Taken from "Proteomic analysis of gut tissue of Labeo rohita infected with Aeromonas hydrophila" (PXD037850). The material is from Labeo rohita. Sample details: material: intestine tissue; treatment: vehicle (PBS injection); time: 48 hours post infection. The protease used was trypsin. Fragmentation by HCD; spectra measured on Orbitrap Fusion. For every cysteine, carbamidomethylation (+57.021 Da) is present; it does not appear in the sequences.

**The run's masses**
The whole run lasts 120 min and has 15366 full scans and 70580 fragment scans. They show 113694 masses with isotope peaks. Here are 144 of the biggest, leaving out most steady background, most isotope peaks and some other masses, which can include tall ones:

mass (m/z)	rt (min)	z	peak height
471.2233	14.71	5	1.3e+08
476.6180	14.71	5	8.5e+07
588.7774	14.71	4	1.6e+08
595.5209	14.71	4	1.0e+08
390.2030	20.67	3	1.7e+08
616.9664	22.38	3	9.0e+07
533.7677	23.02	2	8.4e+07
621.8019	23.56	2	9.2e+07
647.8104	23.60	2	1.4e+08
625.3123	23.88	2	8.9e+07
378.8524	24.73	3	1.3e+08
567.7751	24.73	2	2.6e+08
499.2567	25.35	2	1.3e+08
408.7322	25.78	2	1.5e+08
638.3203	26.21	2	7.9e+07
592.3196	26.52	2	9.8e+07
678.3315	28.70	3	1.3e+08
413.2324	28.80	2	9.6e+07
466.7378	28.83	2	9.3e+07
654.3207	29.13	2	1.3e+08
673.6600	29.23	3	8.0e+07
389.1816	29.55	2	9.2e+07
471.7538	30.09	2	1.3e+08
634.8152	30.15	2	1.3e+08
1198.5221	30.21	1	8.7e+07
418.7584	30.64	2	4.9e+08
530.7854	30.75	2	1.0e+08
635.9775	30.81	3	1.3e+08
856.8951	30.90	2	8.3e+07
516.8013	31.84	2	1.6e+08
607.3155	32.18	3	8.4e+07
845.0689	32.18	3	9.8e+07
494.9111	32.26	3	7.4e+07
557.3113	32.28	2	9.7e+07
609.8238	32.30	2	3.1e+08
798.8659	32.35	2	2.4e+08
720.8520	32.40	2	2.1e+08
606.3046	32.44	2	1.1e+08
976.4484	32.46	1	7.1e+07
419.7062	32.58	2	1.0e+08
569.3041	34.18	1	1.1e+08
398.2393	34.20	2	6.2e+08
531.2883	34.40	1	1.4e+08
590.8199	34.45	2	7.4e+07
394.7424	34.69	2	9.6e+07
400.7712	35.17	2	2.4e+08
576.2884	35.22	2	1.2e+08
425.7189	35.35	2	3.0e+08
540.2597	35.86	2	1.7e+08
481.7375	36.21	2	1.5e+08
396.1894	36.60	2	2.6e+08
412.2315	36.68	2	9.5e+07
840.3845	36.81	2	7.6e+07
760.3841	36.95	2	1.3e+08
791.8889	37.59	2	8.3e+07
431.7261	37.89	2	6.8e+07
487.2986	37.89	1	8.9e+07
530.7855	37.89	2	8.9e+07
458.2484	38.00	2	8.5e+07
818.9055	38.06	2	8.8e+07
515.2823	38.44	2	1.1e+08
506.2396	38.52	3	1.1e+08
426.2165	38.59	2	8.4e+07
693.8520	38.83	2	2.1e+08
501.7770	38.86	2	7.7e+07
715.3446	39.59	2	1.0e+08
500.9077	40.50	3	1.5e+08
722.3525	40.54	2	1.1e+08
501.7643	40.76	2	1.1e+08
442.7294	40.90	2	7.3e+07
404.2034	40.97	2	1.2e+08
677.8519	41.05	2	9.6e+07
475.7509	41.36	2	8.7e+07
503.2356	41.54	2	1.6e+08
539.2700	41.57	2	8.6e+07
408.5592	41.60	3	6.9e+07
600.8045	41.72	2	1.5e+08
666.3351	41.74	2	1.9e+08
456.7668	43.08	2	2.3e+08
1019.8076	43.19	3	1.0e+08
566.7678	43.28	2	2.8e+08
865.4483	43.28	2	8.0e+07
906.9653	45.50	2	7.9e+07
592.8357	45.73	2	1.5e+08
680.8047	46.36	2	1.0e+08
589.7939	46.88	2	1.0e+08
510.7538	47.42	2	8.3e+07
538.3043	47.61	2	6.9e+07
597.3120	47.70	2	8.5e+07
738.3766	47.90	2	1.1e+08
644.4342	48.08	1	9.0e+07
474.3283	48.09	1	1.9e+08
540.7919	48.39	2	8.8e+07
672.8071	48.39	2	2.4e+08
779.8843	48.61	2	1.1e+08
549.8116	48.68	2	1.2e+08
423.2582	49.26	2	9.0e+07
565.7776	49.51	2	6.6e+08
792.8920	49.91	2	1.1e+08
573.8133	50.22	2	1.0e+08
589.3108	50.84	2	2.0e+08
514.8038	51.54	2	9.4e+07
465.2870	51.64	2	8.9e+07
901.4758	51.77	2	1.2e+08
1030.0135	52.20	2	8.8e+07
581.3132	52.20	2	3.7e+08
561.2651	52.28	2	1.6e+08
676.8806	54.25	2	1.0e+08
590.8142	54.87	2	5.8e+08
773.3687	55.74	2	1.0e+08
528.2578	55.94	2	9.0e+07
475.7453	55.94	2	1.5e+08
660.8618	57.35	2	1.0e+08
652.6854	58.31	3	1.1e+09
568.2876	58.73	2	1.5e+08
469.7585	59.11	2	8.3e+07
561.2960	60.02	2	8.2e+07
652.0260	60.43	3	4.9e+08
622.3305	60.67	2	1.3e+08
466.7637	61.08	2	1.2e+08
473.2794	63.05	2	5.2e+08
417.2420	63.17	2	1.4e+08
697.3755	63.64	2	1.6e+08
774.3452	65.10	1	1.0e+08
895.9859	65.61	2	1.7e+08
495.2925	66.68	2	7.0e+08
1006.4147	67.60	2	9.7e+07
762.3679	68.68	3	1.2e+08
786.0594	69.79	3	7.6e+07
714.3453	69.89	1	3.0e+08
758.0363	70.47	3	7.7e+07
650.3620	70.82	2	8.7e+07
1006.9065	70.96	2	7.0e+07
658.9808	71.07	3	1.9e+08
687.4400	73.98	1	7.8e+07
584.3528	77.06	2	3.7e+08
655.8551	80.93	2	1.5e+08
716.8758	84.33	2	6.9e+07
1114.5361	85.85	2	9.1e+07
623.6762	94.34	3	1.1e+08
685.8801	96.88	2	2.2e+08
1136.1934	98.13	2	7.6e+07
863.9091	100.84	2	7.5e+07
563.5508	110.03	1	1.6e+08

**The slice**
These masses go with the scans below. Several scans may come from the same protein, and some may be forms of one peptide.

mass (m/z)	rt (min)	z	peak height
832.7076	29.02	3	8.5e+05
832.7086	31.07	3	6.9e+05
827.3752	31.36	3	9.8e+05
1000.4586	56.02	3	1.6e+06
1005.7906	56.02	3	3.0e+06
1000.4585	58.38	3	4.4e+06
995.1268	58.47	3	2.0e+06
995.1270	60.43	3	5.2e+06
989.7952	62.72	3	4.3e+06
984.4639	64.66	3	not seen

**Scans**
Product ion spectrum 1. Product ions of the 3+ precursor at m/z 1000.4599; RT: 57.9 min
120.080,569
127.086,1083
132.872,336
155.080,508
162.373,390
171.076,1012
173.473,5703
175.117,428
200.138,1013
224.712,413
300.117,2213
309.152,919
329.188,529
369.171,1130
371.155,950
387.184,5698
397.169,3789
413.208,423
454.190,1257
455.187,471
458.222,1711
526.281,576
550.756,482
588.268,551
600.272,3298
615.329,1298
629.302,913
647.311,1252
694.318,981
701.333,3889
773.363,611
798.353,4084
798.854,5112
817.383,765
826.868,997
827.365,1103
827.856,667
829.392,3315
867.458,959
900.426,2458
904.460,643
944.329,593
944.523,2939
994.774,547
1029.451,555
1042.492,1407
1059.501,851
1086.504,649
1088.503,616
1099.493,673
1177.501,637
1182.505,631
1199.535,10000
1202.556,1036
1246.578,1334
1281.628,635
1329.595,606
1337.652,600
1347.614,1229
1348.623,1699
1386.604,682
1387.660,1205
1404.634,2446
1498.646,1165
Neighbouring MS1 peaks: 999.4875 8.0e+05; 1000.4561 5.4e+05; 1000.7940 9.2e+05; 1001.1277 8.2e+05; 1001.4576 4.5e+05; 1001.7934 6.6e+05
Peptide candidates:
* GPPGPPGSP[Oxidation]GPQGFTGPP[Oxidation]GEP[Oxidation]GEAGAP[Oxidation]GAMGPR (0.60)
* GPPGPPGSP[Oxidation]GPQGFTGPP[Oxidation]GEP[Oxidation]GEAGAPGAM[Oxidation]GPR (0.15)
* something unlisted (0.25)
The doubt is over which residue is modified.
Identified fragments under the best match: {"y1": 175.117, "y3": 329.188, "y7": 701.333, "y9": 829.392, "y10": 900.426, "y11": 1029.451, "y12": 1086.504, "y13": 1199.535, "y13²⁺": 600.272, "y16": 1498.646, "y17²⁺": 798.353, "y18²⁺": 826.868, "b2": 155.080, "b4": 309.152, "b8": 647.311, "b10": 817.383, "b12": 1042.492, "b13": 1099.493, "b14": 1246.578, "b15": 1347.614, "b16": 1404.634, "y13-NH3": 1182.505, "b8-H2O": 629.302, "b15-H2O": 1329.595, "a2": 127.086, "parent-NH3³⁺": 994.774, "int(P[Oxidation]G)": 171.076, "int(P[Oxidation]GE)": 300.117, "int(TGPP[Oxidation])": 369.171, "int(P[Oxidation]GEA)": 371.155, "int(PP[Oxidation]GE)": 397.169, "int(PQGFTG)": 588.268, "imm. F": 120.080, "y17²⁺ 13C": 798.854, "y18²⁺ 13C": 827.365, "b15 13C": 1348.623}

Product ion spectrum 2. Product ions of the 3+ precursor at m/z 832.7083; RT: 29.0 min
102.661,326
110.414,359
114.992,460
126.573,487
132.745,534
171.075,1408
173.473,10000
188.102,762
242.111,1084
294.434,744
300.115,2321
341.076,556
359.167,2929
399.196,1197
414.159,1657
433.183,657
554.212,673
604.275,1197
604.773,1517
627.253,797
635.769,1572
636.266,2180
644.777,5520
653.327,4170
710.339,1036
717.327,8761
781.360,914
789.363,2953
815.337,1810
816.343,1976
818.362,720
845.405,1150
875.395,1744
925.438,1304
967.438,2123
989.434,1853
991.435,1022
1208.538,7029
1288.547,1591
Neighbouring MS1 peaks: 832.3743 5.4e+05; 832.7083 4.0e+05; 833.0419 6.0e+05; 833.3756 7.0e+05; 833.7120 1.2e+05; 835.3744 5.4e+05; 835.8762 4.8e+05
Peptide candidates:
* GDTGPAGPKGEP[Oxidation]GAP[Oxidation]GENGTP[Oxidation]GAM[Oxidation]GPR (0.25)
* GDTGPAGPKGEP[Oxidation]GAP[Oxidation]GENGTP[Oxidation]GAMGP[Oxidation]R (0.10)
* something unlisted (0.65)
The doubt is over which residue is modified.
Identified fragments under the best match: {"y6": 604.275, "y7": 717.327, "y7²⁺": 359.167, "y9": 875.395, "y10": 989.434, "y13": 1288.547, "y13²⁺": 644.777, "b11": 967.438, "b14": 1208.538, "b14²⁺": 604.773, "y7-CH4SO": 653.327, "y10-CH4SO": 925.438, "y13-H2O²⁺": 635.769, "y13-NH3²⁺": 636.266, "int(P[Oxidation]G)": 171.075, "int(P[Oxidation]GA)": 242.111, "int(GEP[Oxidation])": 300.115, "int(P[Oxidation]GEN)": 414.159}

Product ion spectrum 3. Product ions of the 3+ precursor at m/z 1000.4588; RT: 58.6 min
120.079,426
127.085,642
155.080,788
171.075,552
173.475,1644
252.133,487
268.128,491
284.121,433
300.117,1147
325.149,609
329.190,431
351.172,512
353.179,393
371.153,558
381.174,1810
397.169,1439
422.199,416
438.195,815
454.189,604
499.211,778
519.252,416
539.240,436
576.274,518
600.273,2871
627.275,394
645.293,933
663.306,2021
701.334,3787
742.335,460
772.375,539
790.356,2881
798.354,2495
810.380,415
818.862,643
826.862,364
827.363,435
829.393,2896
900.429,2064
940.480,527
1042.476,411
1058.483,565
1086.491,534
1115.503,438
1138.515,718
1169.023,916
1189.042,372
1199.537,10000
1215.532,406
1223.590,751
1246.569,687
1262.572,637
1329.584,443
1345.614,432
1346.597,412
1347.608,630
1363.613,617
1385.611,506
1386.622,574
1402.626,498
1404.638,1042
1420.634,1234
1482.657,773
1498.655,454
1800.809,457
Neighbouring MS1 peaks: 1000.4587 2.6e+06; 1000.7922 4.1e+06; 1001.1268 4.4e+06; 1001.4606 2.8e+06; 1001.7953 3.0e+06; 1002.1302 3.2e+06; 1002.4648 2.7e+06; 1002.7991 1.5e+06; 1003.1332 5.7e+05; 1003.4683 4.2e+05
Peptide candidates:
* GPP[Oxidation]GPPGSPGP[Oxidation]QGFTGPPGEP[Oxidation]GEAGAP[Oxidation]GAMGPR (0.65)
* something unlisted (0.35)
Identified fragments: {"y3": 329.190, "y7": 701.334, "y7²⁺": 351.172, "y8": 772.375, "y9": 829.393, "y10": 900.429, "y12": 1086.491, "y13": 1199.537, "y13²⁺": 600.273, "y15": 1385.611, "y16": 1482.657, "y17²⁺": 790.356, "y18²⁺": 818.862, "y25²⁺": 1169.023, "b2": 155.080, "b3": 268.128, "b4": 325.149, "b5": 422.199, "b6": 519.252, "b7": 576.274, "b8": 663.306, "b12": 1058.483, "b13": 1115.503, "b14": 1262.572, "b15": 1363.613, "b16": 1420.634, "b20": 1800.809, "y29-NH3²⁺": 1329.584, "b8-H2O": 645.293, "b15-H2O": 1345.614, "b15-NH3": 1346.597, "b16-H2O": 1402.626, "a2": 127.085, "int(P[Oxidation]G)": 171.075, "int(GPP)": 252.133, "int(PGE)": 284.121, "int(GEP[Oxidation])": 300.117, "int(TGPP)": 353.179, "int(P[Oxidation]GEA)": 371.153, "int(PPGE)": 381.174, "int(PGEP[Oxidation])": 397.169, "int(PGEP[Oxidation]G)": 454.189, "int(P[Oxidation]GEAGA)": 499.211, "imm. F": 120.079, "b15-NH3 13C": 1347.608, "y15 13C": 1386.622}

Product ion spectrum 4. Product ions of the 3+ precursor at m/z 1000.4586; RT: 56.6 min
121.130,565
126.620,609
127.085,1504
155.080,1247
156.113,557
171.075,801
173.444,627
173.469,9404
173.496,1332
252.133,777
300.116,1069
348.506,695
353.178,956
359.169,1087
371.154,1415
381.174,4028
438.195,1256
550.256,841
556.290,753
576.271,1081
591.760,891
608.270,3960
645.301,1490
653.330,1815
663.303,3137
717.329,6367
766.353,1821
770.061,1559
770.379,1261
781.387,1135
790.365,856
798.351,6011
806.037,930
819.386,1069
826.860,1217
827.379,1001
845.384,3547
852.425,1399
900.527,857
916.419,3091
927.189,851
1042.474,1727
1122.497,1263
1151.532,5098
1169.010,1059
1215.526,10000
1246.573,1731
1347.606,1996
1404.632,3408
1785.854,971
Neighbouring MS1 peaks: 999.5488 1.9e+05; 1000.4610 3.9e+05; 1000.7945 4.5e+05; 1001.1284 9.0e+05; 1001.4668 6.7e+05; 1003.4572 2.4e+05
Peptide candidates:
* GPPGPP[Oxidation]GSPGPQGFTGPPGEP[Oxidation]GEAGAP[Oxidation]GAMGP[Oxidation]R (0.20)
* GPP[Oxidation]GPPGSPGPQGFTGPPGEP[Oxidation]GEAGAP[Oxidation]GAMGP[Oxidation]R (0.10)
* GPPGP[Oxidation]PGSPGPQGFTGPPGEP[Oxidation]GEAGAP[Oxidation]GAM[Oxidation]GPR (0.05)
* something unlisted (0.65)
The doubt is over which residue is modified.
Identified fragments under the best match: {"y7": 717.329, "y7²⁺": 359.169, "y9": 845.384, "y10": 916.419, "y13": 1215.526, "y13²⁺": 608.270, "y17²⁺": 798.351, "y18²⁺": 826.860, "y25²⁺": 1169.010, "b2": 155.080, "b3": 252.133, "b7": 576.271, "b8": 663.303, "b12": 1042.474, "b14": 1246.573, "b15": 1347.606, "b16": 1404.632, "b8-H2O": 645.301, "a2": 127.085, "int(P[Oxidation]G)": 171.075, "int(GEP[Oxidation])": 300.116, "int(TGPP)": 353.178, "int(P[Oxidation]GEA)": 371.154, "int(PPGE)": 381.174}

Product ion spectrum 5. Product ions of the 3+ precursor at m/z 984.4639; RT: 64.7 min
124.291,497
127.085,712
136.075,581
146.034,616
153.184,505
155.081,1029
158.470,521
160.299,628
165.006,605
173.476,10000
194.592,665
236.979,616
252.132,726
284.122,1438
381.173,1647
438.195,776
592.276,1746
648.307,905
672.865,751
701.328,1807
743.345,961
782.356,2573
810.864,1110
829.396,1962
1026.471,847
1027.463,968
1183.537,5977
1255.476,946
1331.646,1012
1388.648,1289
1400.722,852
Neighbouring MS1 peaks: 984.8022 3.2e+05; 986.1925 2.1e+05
Peptide candidates:
* GPPGPPGSPGPQGFTGPPGEPGEAGAPGAM[Oxidation]GPR (0.90)
Identified fragments: {"y7": 701.328, "y9": 829.396, "y13": 1183.537, "y13²⁺": 592.276, "y17²⁺": 782.356, "y18²⁺": 810.864, "y22²⁺": 1027.463, "b2": 155.081, "b3": 252.132, "b12": 1026.471, "b15": 1331.646, "b16": 1388.648, "a2": 127.085, "int(PGE)": 284.122, "int(PPGE)": 381.173, "int(PGEPG)": 438.195}

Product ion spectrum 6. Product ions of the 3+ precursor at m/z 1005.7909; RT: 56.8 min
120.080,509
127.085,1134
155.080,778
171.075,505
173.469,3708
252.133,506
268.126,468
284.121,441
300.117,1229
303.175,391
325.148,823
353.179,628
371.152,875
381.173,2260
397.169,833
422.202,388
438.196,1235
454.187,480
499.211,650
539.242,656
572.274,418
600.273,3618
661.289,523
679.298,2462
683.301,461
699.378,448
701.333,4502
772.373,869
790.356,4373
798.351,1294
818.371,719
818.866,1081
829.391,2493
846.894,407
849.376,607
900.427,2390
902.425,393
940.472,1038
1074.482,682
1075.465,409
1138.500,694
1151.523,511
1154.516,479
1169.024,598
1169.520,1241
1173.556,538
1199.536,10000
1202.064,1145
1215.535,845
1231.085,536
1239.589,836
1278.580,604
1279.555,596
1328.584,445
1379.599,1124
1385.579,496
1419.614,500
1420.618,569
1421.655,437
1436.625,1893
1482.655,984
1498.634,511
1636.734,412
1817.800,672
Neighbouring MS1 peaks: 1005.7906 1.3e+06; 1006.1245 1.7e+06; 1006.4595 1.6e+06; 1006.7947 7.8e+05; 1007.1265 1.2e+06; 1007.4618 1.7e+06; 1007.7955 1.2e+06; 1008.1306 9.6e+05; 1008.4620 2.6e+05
Compared with scan 5, the neutral mass is about 63.98 Da heavier. The peaks in common include scan 5's b2, y7 and y9.
Peptide candidates:
* GPP[Oxidation]GPP[Oxidation]GSP[Oxidation]GPQGFTGPPGEP[Oxidation]GEAGAP[Oxidation]GAMGPR (0.50)
* GPP[Oxidation]GP[Oxidation]PGSP[Oxidation]GPQGFTGPPGEP[Oxidation]GEAGAP[Oxidation]GAMGPR (0.15)
* something unlisted (0.35)
The doubt is over which residue is modified.
Identified fragments under the best match: {"y7": 701.333, "y8": 772.373, "y9": 829.391, "y10": 900.427, "y13": 1199.536, "y13²⁺": 600.273, "y14": 1328.584, "y15": 1385.579, "y16": 1482.655, "y17²⁺": 790.356, "y18": 1636.734, "y18²⁺": 818.866, "y25²⁺": 1169.024, "b2": 155.080, "b3": 268.126, "b4": 325.148, "b5": 422.202, "b8": 679.298, "b10": 849.376, "b12": 1074.482, "b14": 1278.580, "b15": 1379.599, "b16": 1436.625, "y23-NH3²⁺": 1075.465, "b8-H2O": 661.289, "b16-NH3": 1419.614, "a2": 127.085, "int(P[Oxidation]G)": 171.075, "int(GPP)": 252.133, "int(PGE)": 284.121, "int(GEP[Oxidation])": 300.117, "int(TGPP)": 353.179, "int(P[Oxidation]GSP[Oxidation])": 371.152, "int(P[Oxidation]GPP[Oxidation])": 381.173, "int(PGEP[Oxidation])": 397.169, "int(P[Oxidation]GPP[Oxidation]G)": 438.196, "int(PGEP[Oxidation]G)": 454.187, "int(P[Oxidation]GEAGA)": 499.211, "imm. F": 120.080, "y25²⁺ 13C": 1169.520, "b16-NH3 13C": 1420.618}

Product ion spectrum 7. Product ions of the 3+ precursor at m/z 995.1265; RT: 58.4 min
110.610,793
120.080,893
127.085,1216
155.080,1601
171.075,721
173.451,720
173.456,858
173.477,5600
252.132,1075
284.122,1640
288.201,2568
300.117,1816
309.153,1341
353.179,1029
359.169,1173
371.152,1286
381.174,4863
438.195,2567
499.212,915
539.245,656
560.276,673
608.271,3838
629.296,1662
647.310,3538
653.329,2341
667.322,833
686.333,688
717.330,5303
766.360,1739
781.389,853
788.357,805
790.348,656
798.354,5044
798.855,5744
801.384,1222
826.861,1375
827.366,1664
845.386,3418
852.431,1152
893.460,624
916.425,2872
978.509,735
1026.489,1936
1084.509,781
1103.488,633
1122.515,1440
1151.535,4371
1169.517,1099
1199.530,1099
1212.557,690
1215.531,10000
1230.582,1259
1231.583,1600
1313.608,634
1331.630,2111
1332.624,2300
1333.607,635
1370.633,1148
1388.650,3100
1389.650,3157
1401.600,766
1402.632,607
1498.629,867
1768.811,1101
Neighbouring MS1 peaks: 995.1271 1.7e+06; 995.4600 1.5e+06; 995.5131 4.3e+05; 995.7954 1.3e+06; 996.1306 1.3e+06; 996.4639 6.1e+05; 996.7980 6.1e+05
Relative to scan 5, this peptide measures about 31.99 Da heavier. Shared peaks include scan 5's b2, b3, b12, b15 and b16. Moved by the same mass, divided by the ion's charge: scan 5's y13 to 1215.531, y13²⁺ to 608.271, y17²⁺ to 798.354, y18²⁺ to 826.861.
Peptide candidates:
* GPPGPPGSPGPQGFTGPPGEP[Oxidation]GEAGAP[Oxidation]GAM[Oxidation]GPR (0.55)
* GPPGPPGSPGPQGFTGPPGEP[Oxidation]GEAGAP[Oxidation]GAMGP[Oxidation]R (0.10)
* something unlisted (0.35)
The doubt is over which residue is modified.
Identified fragments under the best match: {"y7": 717.330, "y7²⁺": 359.169, "y9": 845.386, "y10": 916.425, "y13": 1215.531, "y13²⁺": 608.271, "y15": 1401.600, "y17²⁺": 798.354, "y18²⁺": 826.861, "b2": 155.080, "b3": 252.132, "b4": 309.153, "b7": 560.276, "b8": 647.310, "b10": 801.384, "b12": 1026.489, "b14": 1230.582, "b15": 1331.630, "b16": 1388.650, "b20": 1768.811, "y7-CH4SO": 653.329, "y9-CH4SO": 781.389, "y10-CH4SO": 852.431, "y13-CH4SO": 1151.535, "y17-CH4SO²⁺": 766.360, "b8-H2O": 629.296, "b15-H2O": 1313.608, "b16-H2O": 1370.633, "a2": 127.085, "int(P[Oxidation]G)": 171.075, "int(PGE)": 284.122, "int(GEP[Oxidation])": 300.117, "int(TGPP)": 353.179, "int(P[Oxidation]GEA)": 371.152, "int(PPGE)": 381.174, "int(P[Oxidation]GEAGA)": 499.212, "imm. F": 120.080, "y17²⁺ 13C": 798.855, "y18²⁺ 13C": 827.366, "b14 13C": 1231.583, "b15 13C": 1332.624, "b16 13C": 1389.650}

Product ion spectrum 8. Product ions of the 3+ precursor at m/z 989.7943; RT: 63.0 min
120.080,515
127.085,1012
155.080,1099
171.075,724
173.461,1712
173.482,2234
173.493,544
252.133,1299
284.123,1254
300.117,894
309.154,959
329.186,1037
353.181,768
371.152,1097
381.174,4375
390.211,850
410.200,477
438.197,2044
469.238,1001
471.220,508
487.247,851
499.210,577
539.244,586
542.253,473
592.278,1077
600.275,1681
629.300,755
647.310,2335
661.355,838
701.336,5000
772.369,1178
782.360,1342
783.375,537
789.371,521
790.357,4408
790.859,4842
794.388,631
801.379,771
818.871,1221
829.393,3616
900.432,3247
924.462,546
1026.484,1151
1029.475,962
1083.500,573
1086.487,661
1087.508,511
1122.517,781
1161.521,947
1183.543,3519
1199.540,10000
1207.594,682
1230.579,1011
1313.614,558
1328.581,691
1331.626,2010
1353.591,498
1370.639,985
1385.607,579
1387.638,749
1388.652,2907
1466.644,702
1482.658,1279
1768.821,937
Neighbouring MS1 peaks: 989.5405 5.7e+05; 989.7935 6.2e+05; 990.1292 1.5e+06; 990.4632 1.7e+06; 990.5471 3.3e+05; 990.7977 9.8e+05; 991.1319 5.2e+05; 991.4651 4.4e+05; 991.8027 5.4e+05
Against scan 5, this peptide measures about 15.99 Da heavier. Recurring here: scan 5's b2, b3, b12, b15, b16, y7 and y9. Moved by the same mass, divided by the ion's charge: that scan's y13 to 1199.540, y13²⁺ to 600.275, y17²⁺ to 790.357, y18²⁺ to 818.871.
Peptide candidates:
* GPPGPPGSPGPQGFTGPPGEP[Oxidation]GEAGAP[Oxidation]GAMGPR (0.60)
* GPPGPPGSPGPQGFTGPPGEP[Oxidation]GEAGAPGAM[Oxidation]GPR (0.15)
* something unlisted (0.25)
The doubt is over which residue is modified.
Identified fragments under the best match: {"y3": 329.186, "y7": 701.336, "y8": 772.369, "y9": 829.393, "y10": 900.432, "y11": 1029.475, "y12": 1086.487, "y13": 1199.540, "y13²⁺": 600.275, "y14": 1328.581, "y15": 1385.607, "y16": 1482.658, "y17²⁺": 790.357, "y18²⁺": 818.871, "b2": 155.080, "b3": 252.133, "b4": 309.154, "b8": 647.310, "b10": 801.379, "b12": 1026.484, "b14": 1230.579, "b15": 1331.626, "b16": 1388.652, "b20": 1768.821, "b8-H2O": 629.300, "b10-H2O": 783.375, "b15-H2O": 1313.614, "b16-H2O": 1370.639, "a2": 127.085, "int(P[Oxidation]G)": 171.075, "int(PGE)": 284.123, "int(GEP[Oxidation])": 300.117, "int(TGPP)": 353.181, "int(P[Oxidation]GEA)": 371.152, "int(PPGE)": 381.174, "int(P[Oxidation]GEAGA)": 499.210, "imm. F": 120.080, "y17²⁺ 13C": 790.859}

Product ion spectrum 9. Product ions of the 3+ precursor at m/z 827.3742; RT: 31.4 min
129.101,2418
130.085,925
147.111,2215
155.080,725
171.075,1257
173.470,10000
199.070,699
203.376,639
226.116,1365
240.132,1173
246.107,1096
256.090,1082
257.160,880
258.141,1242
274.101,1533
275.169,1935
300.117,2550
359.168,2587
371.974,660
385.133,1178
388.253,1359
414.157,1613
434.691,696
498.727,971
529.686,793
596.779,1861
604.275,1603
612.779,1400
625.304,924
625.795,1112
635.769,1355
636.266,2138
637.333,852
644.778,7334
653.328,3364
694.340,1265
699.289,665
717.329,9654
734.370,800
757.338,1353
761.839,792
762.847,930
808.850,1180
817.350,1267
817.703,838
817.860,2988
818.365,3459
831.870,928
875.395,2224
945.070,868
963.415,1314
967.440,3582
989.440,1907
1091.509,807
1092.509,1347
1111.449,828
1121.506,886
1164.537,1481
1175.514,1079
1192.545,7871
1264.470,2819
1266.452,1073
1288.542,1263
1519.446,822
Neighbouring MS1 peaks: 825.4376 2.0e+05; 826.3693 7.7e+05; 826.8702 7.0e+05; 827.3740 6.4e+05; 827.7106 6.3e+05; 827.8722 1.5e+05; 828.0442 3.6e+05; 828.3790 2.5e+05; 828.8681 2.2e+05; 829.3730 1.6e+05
Peptide candidates:
* GDTGPAGPKGEPGAP[Oxidation]GENGTP[Oxidation]GAM[Oxidation]GPR (0.30)
* GDTGPAGPKGEPGAP[Oxidation]GENGTP[Oxidation]GAMGP[Oxidation]R (0.10)
* something unlisted (0.60)
The doubt is over which residue is modified.
Identified fragments under the best match: {"y7": 717.329, "y7²⁺": 359.168, "y9": 875.395, "y10": 989.440, "y12": 1175.514, "y13": 1288.542, "y13²⁺": 644.778, "y16²⁺": 757.338, "b3": 274.101, "b11": 967.440, "b13": 1121.506, "b14": 1192.545, "b14²⁺": 596.779, "b19²⁺": 831.870, "y7-CH4SO": 653.328, "y13-CH4SO²⁺": 612.779, "y13-H2O²⁺": 635.769, "y13-NH3²⁺": 636.266, "b3-H2O": 256.090, "a3": 246.107, "int(GP)": 155.080, "int(P[Oxidation]G)": 171.075, "int(GPA)": 226.116, "int(P[Oxidation]GE)": 300.117, "int(P[Oxidation]GEN)": 414.157}

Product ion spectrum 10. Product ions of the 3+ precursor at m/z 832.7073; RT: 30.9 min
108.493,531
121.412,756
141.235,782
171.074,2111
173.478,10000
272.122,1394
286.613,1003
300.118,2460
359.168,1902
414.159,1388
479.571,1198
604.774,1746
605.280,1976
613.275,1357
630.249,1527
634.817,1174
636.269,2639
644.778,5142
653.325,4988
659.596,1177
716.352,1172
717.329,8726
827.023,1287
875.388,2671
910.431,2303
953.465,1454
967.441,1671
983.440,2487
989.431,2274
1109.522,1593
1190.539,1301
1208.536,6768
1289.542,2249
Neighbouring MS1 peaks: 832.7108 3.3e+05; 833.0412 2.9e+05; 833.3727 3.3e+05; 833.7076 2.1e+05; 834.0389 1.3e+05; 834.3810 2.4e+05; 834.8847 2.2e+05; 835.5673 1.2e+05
Peptide candidates:
* GDTGPAGPKGEP[Oxidation]GAP[Oxidation]GENGTP[Oxidation]GAM[Oxidation]GPR (0.25)
* GDTGPAGPKGEP[Oxidation]GAP[Oxidation]GENGTP[Oxidation]GAMGP[Oxidation]R (0.10)
* something unlisted (0.65)
The doubt is over which residue is modified.
Identified fragments under the best match: {"y7": 717.329, "y7²⁺": 359.168, "y9": 875.388, "y10": 989.431, "y13²⁺": 644.778, "b11": 967.441, "b14": 1208.536, "b14²⁺": 604.774, "y13-NH3²⁺": 636.269, "b14-H2O": 1190.539, "parent-NH3³⁺": 827.023, "int(P[Oxidation]G)": 171.074, "int(GTP[Oxidation])": 272.122, "int(GEP[Oxidation])": 300.118, "int(P[Oxidation]GEN)": 414.159, "b14²⁺ 13C": 605.280}

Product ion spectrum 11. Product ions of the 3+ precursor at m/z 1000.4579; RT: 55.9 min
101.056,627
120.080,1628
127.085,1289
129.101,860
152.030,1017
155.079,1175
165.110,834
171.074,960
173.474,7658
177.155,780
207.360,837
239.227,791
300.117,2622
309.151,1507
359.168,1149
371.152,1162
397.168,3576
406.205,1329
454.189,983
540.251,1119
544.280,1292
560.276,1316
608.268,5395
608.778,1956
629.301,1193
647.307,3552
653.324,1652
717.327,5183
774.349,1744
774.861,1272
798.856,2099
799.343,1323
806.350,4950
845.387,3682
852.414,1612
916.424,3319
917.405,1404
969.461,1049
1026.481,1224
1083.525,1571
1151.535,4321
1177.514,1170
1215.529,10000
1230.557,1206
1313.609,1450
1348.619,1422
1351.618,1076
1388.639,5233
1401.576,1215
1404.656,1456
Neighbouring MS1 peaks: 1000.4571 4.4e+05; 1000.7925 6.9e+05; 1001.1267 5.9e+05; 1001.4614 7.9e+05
Peptide candidates:
* GPPGPPGSPGPQGFTGPP[Oxidation]GEP[Oxidation]GEAGAP[Oxidation]GAMGP[Oxidation]R (0.30)
* GPPGPPGSPGPQGFTGP[Oxidation]PGEP[Oxidation]GEAGAP[Oxidation]GAM[Oxidation]GPR (0.10)
* something unlisted (0.60)
The doubt is over which residue is modified.
Identified fragments under the best match: {"y7": 717.327, "y7²⁺": 359.168, "y9": 845.387, "y10": 916.424, "y13": 1215.529, "y13²⁺": 608.268, "y15": 1401.576, "y17²⁺": 806.350, "b2": 155.079, "b4": 309.151, "b5": 406.205, "b7": 560.276, "b8": 647.307, "b12": 1026.481, "b13": 1083.525, "b14": 1230.557, "b16": 1388.639, "b8-H2O": 629.301, "b15-H2O": 1313.609, "a2": 127.085, "int(P[Oxidation]G)": 171.074, "int(P[Oxidation]GE)": 300.117, "int(P[Oxidation]GEA)": 371.152, "int(PP[Oxidation]GE)": 397.168, "imm. F": 120.080}

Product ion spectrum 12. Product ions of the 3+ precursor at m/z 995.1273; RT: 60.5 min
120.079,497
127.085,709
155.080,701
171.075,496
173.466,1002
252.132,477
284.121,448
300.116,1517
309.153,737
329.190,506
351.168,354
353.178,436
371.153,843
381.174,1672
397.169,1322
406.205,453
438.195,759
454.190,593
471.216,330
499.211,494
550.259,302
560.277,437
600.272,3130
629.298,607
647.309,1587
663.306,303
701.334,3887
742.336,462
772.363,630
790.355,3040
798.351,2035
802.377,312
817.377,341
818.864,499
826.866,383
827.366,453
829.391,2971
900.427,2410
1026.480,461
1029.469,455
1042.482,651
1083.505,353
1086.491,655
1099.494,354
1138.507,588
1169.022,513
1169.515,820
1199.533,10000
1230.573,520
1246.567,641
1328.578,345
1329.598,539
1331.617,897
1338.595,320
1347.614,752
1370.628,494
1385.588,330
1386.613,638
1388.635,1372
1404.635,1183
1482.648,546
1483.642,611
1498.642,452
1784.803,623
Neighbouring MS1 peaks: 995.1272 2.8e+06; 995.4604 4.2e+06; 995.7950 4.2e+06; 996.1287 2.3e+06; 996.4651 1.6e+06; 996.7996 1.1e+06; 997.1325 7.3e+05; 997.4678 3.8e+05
Relative to scan 5, the neutral mass is about 31.99 Da heavier. Recurring here: that scan's b2, b3, y7 and y9.
Peptide candidates:
* GPPGPPGSP[Oxidation]GPQGFTGPPGEP[Oxidation]GEAGAP[Oxidation]GAMGPR (0.75)
* something unlisted (0.25)
Identified fragments: {"y3": 329.190, "y7": 701.334, "y7²⁺": 351.168, "y8": 772.363, "y9": 829.391, "y10": 900.427, "y11": 1029.469, "y12": 1086.491, "y13": 1199.533, "y13²⁺": 600.272, "y14": 1328.578, "y15": 1385.588, "y16": 1482.648, "y17²⁺": 790.355, "y18²⁺": 818.864, "y25²⁺": 1169.022, "b2": 155.080, "b3": 252.132, "b4": 309.153, "b5": 406.205, "b7": 560.277, "b8": 647.309, "b10": 817.377, "b12": 1042.482, "b14": 1246.567, "b15": 1347.614, "b16": 1404.635, "b20": 1784.803, "b8-H2O": 629.298, "b15-H2O": 1329.598, "a2": 127.085, "int(P[Oxidation]G)": 171.075, "int(PGE)": 284.121, "int(GEP[Oxidation])": 300.116, "int(TGPP)": 353.178, "int(P[Oxidation]GEA)": 371.153, "int(PPGE)": 381.174, "int(PGEP[Oxidation])": 397.169, "int(PGEP[Oxidation]G)": 454.190, "int(P[Oxidation]GEAGA)": 499.211, "imm. F": 120.079, "y25²⁺ 13C": 1169.515, "y16 13C": 1483.642}

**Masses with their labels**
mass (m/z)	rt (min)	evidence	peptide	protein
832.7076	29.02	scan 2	GDTGPAGPKGEP[Oxidation]GAP[Oxidation]GENGTP[Oxidation]GAM[Oxidation]GPR (only a guess)	Collagen alpha-1(I) chain (A0ABQ8MUG8), if the peptide is right
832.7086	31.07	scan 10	GDTGPAGPKGEP[Oxidation]GAP[Oxidation]GENGTP[Oxidation]GAM[Oxidation]GPR (only a guess)	Collagen alpha-1(I) chain (A0ABQ8MUG8), if the peptide is right
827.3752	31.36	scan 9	GDTGPAGPKGEPGAP[Oxidation]GENGTP[Oxidation]GAM[Oxidation]GPR (only a guess)	Collagen alpha-1(I) chain (A0ABQ8MUG8), if the peptide is right
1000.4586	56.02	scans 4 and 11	GPPGPPGSPGPQGFTGPP[Oxidation]GEP[Oxidation]GEAGAP[Oxidation]GAMGP[Oxidation]R (only a guess)	Collagen alpha-1(I) chain (A0ABQ8MUG8), if the peptide is right
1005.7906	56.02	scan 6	GPP[Oxidation]GPP[Oxidation]GSP[Oxidation]GPQGFTGPPGEP[Oxidation]GEAGAP[Oxidation]GAMGPR (uncertain)	Collagen alpha-1(I) chain (A0ABQ8MUG8), if the peptide is right
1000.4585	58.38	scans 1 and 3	GPP[Oxidation]GPPGSPGP[Oxidation]QGFTGPPGEP[Oxidation]GEAGAP[Oxidation]GAMGPR (uncertain)	Collagen alpha-1(I) chain (A0ABQ8MUG8), if the peptide is right
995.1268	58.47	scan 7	GPPGPPGSPGPQGFTGPPGEP[Oxidation]GEAGAP[Oxidation]GAM[Oxidation]GPR (uncertain)	Collagen alpha-1(I) chain (A0ABQ8MUG8), if the peptide is right
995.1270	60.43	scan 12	GPPGPPGSP[Oxidation]GPQGFTGPPGEP[Oxidation]GEAGAP[Oxidation]GAMGPR (uncertain)	Collagen alpha-1(I) chain (A0ABQ8MUG8), if the peptide is right
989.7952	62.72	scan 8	GPPGPPGSPGPQGFTGPPGEP[Oxidation]GEAGAP[Oxidation]GAMGPR (uncertain)	Collagen alpha-1(I) chain (A0ABQ8MUG8), if the peptide is right
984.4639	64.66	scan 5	GPPGPPGSPGPQGFTGPPGEPGEAGAPGAM[Oxidation]GPR	Collagen alpha-1(I) chain (A0ABQ8MUG8)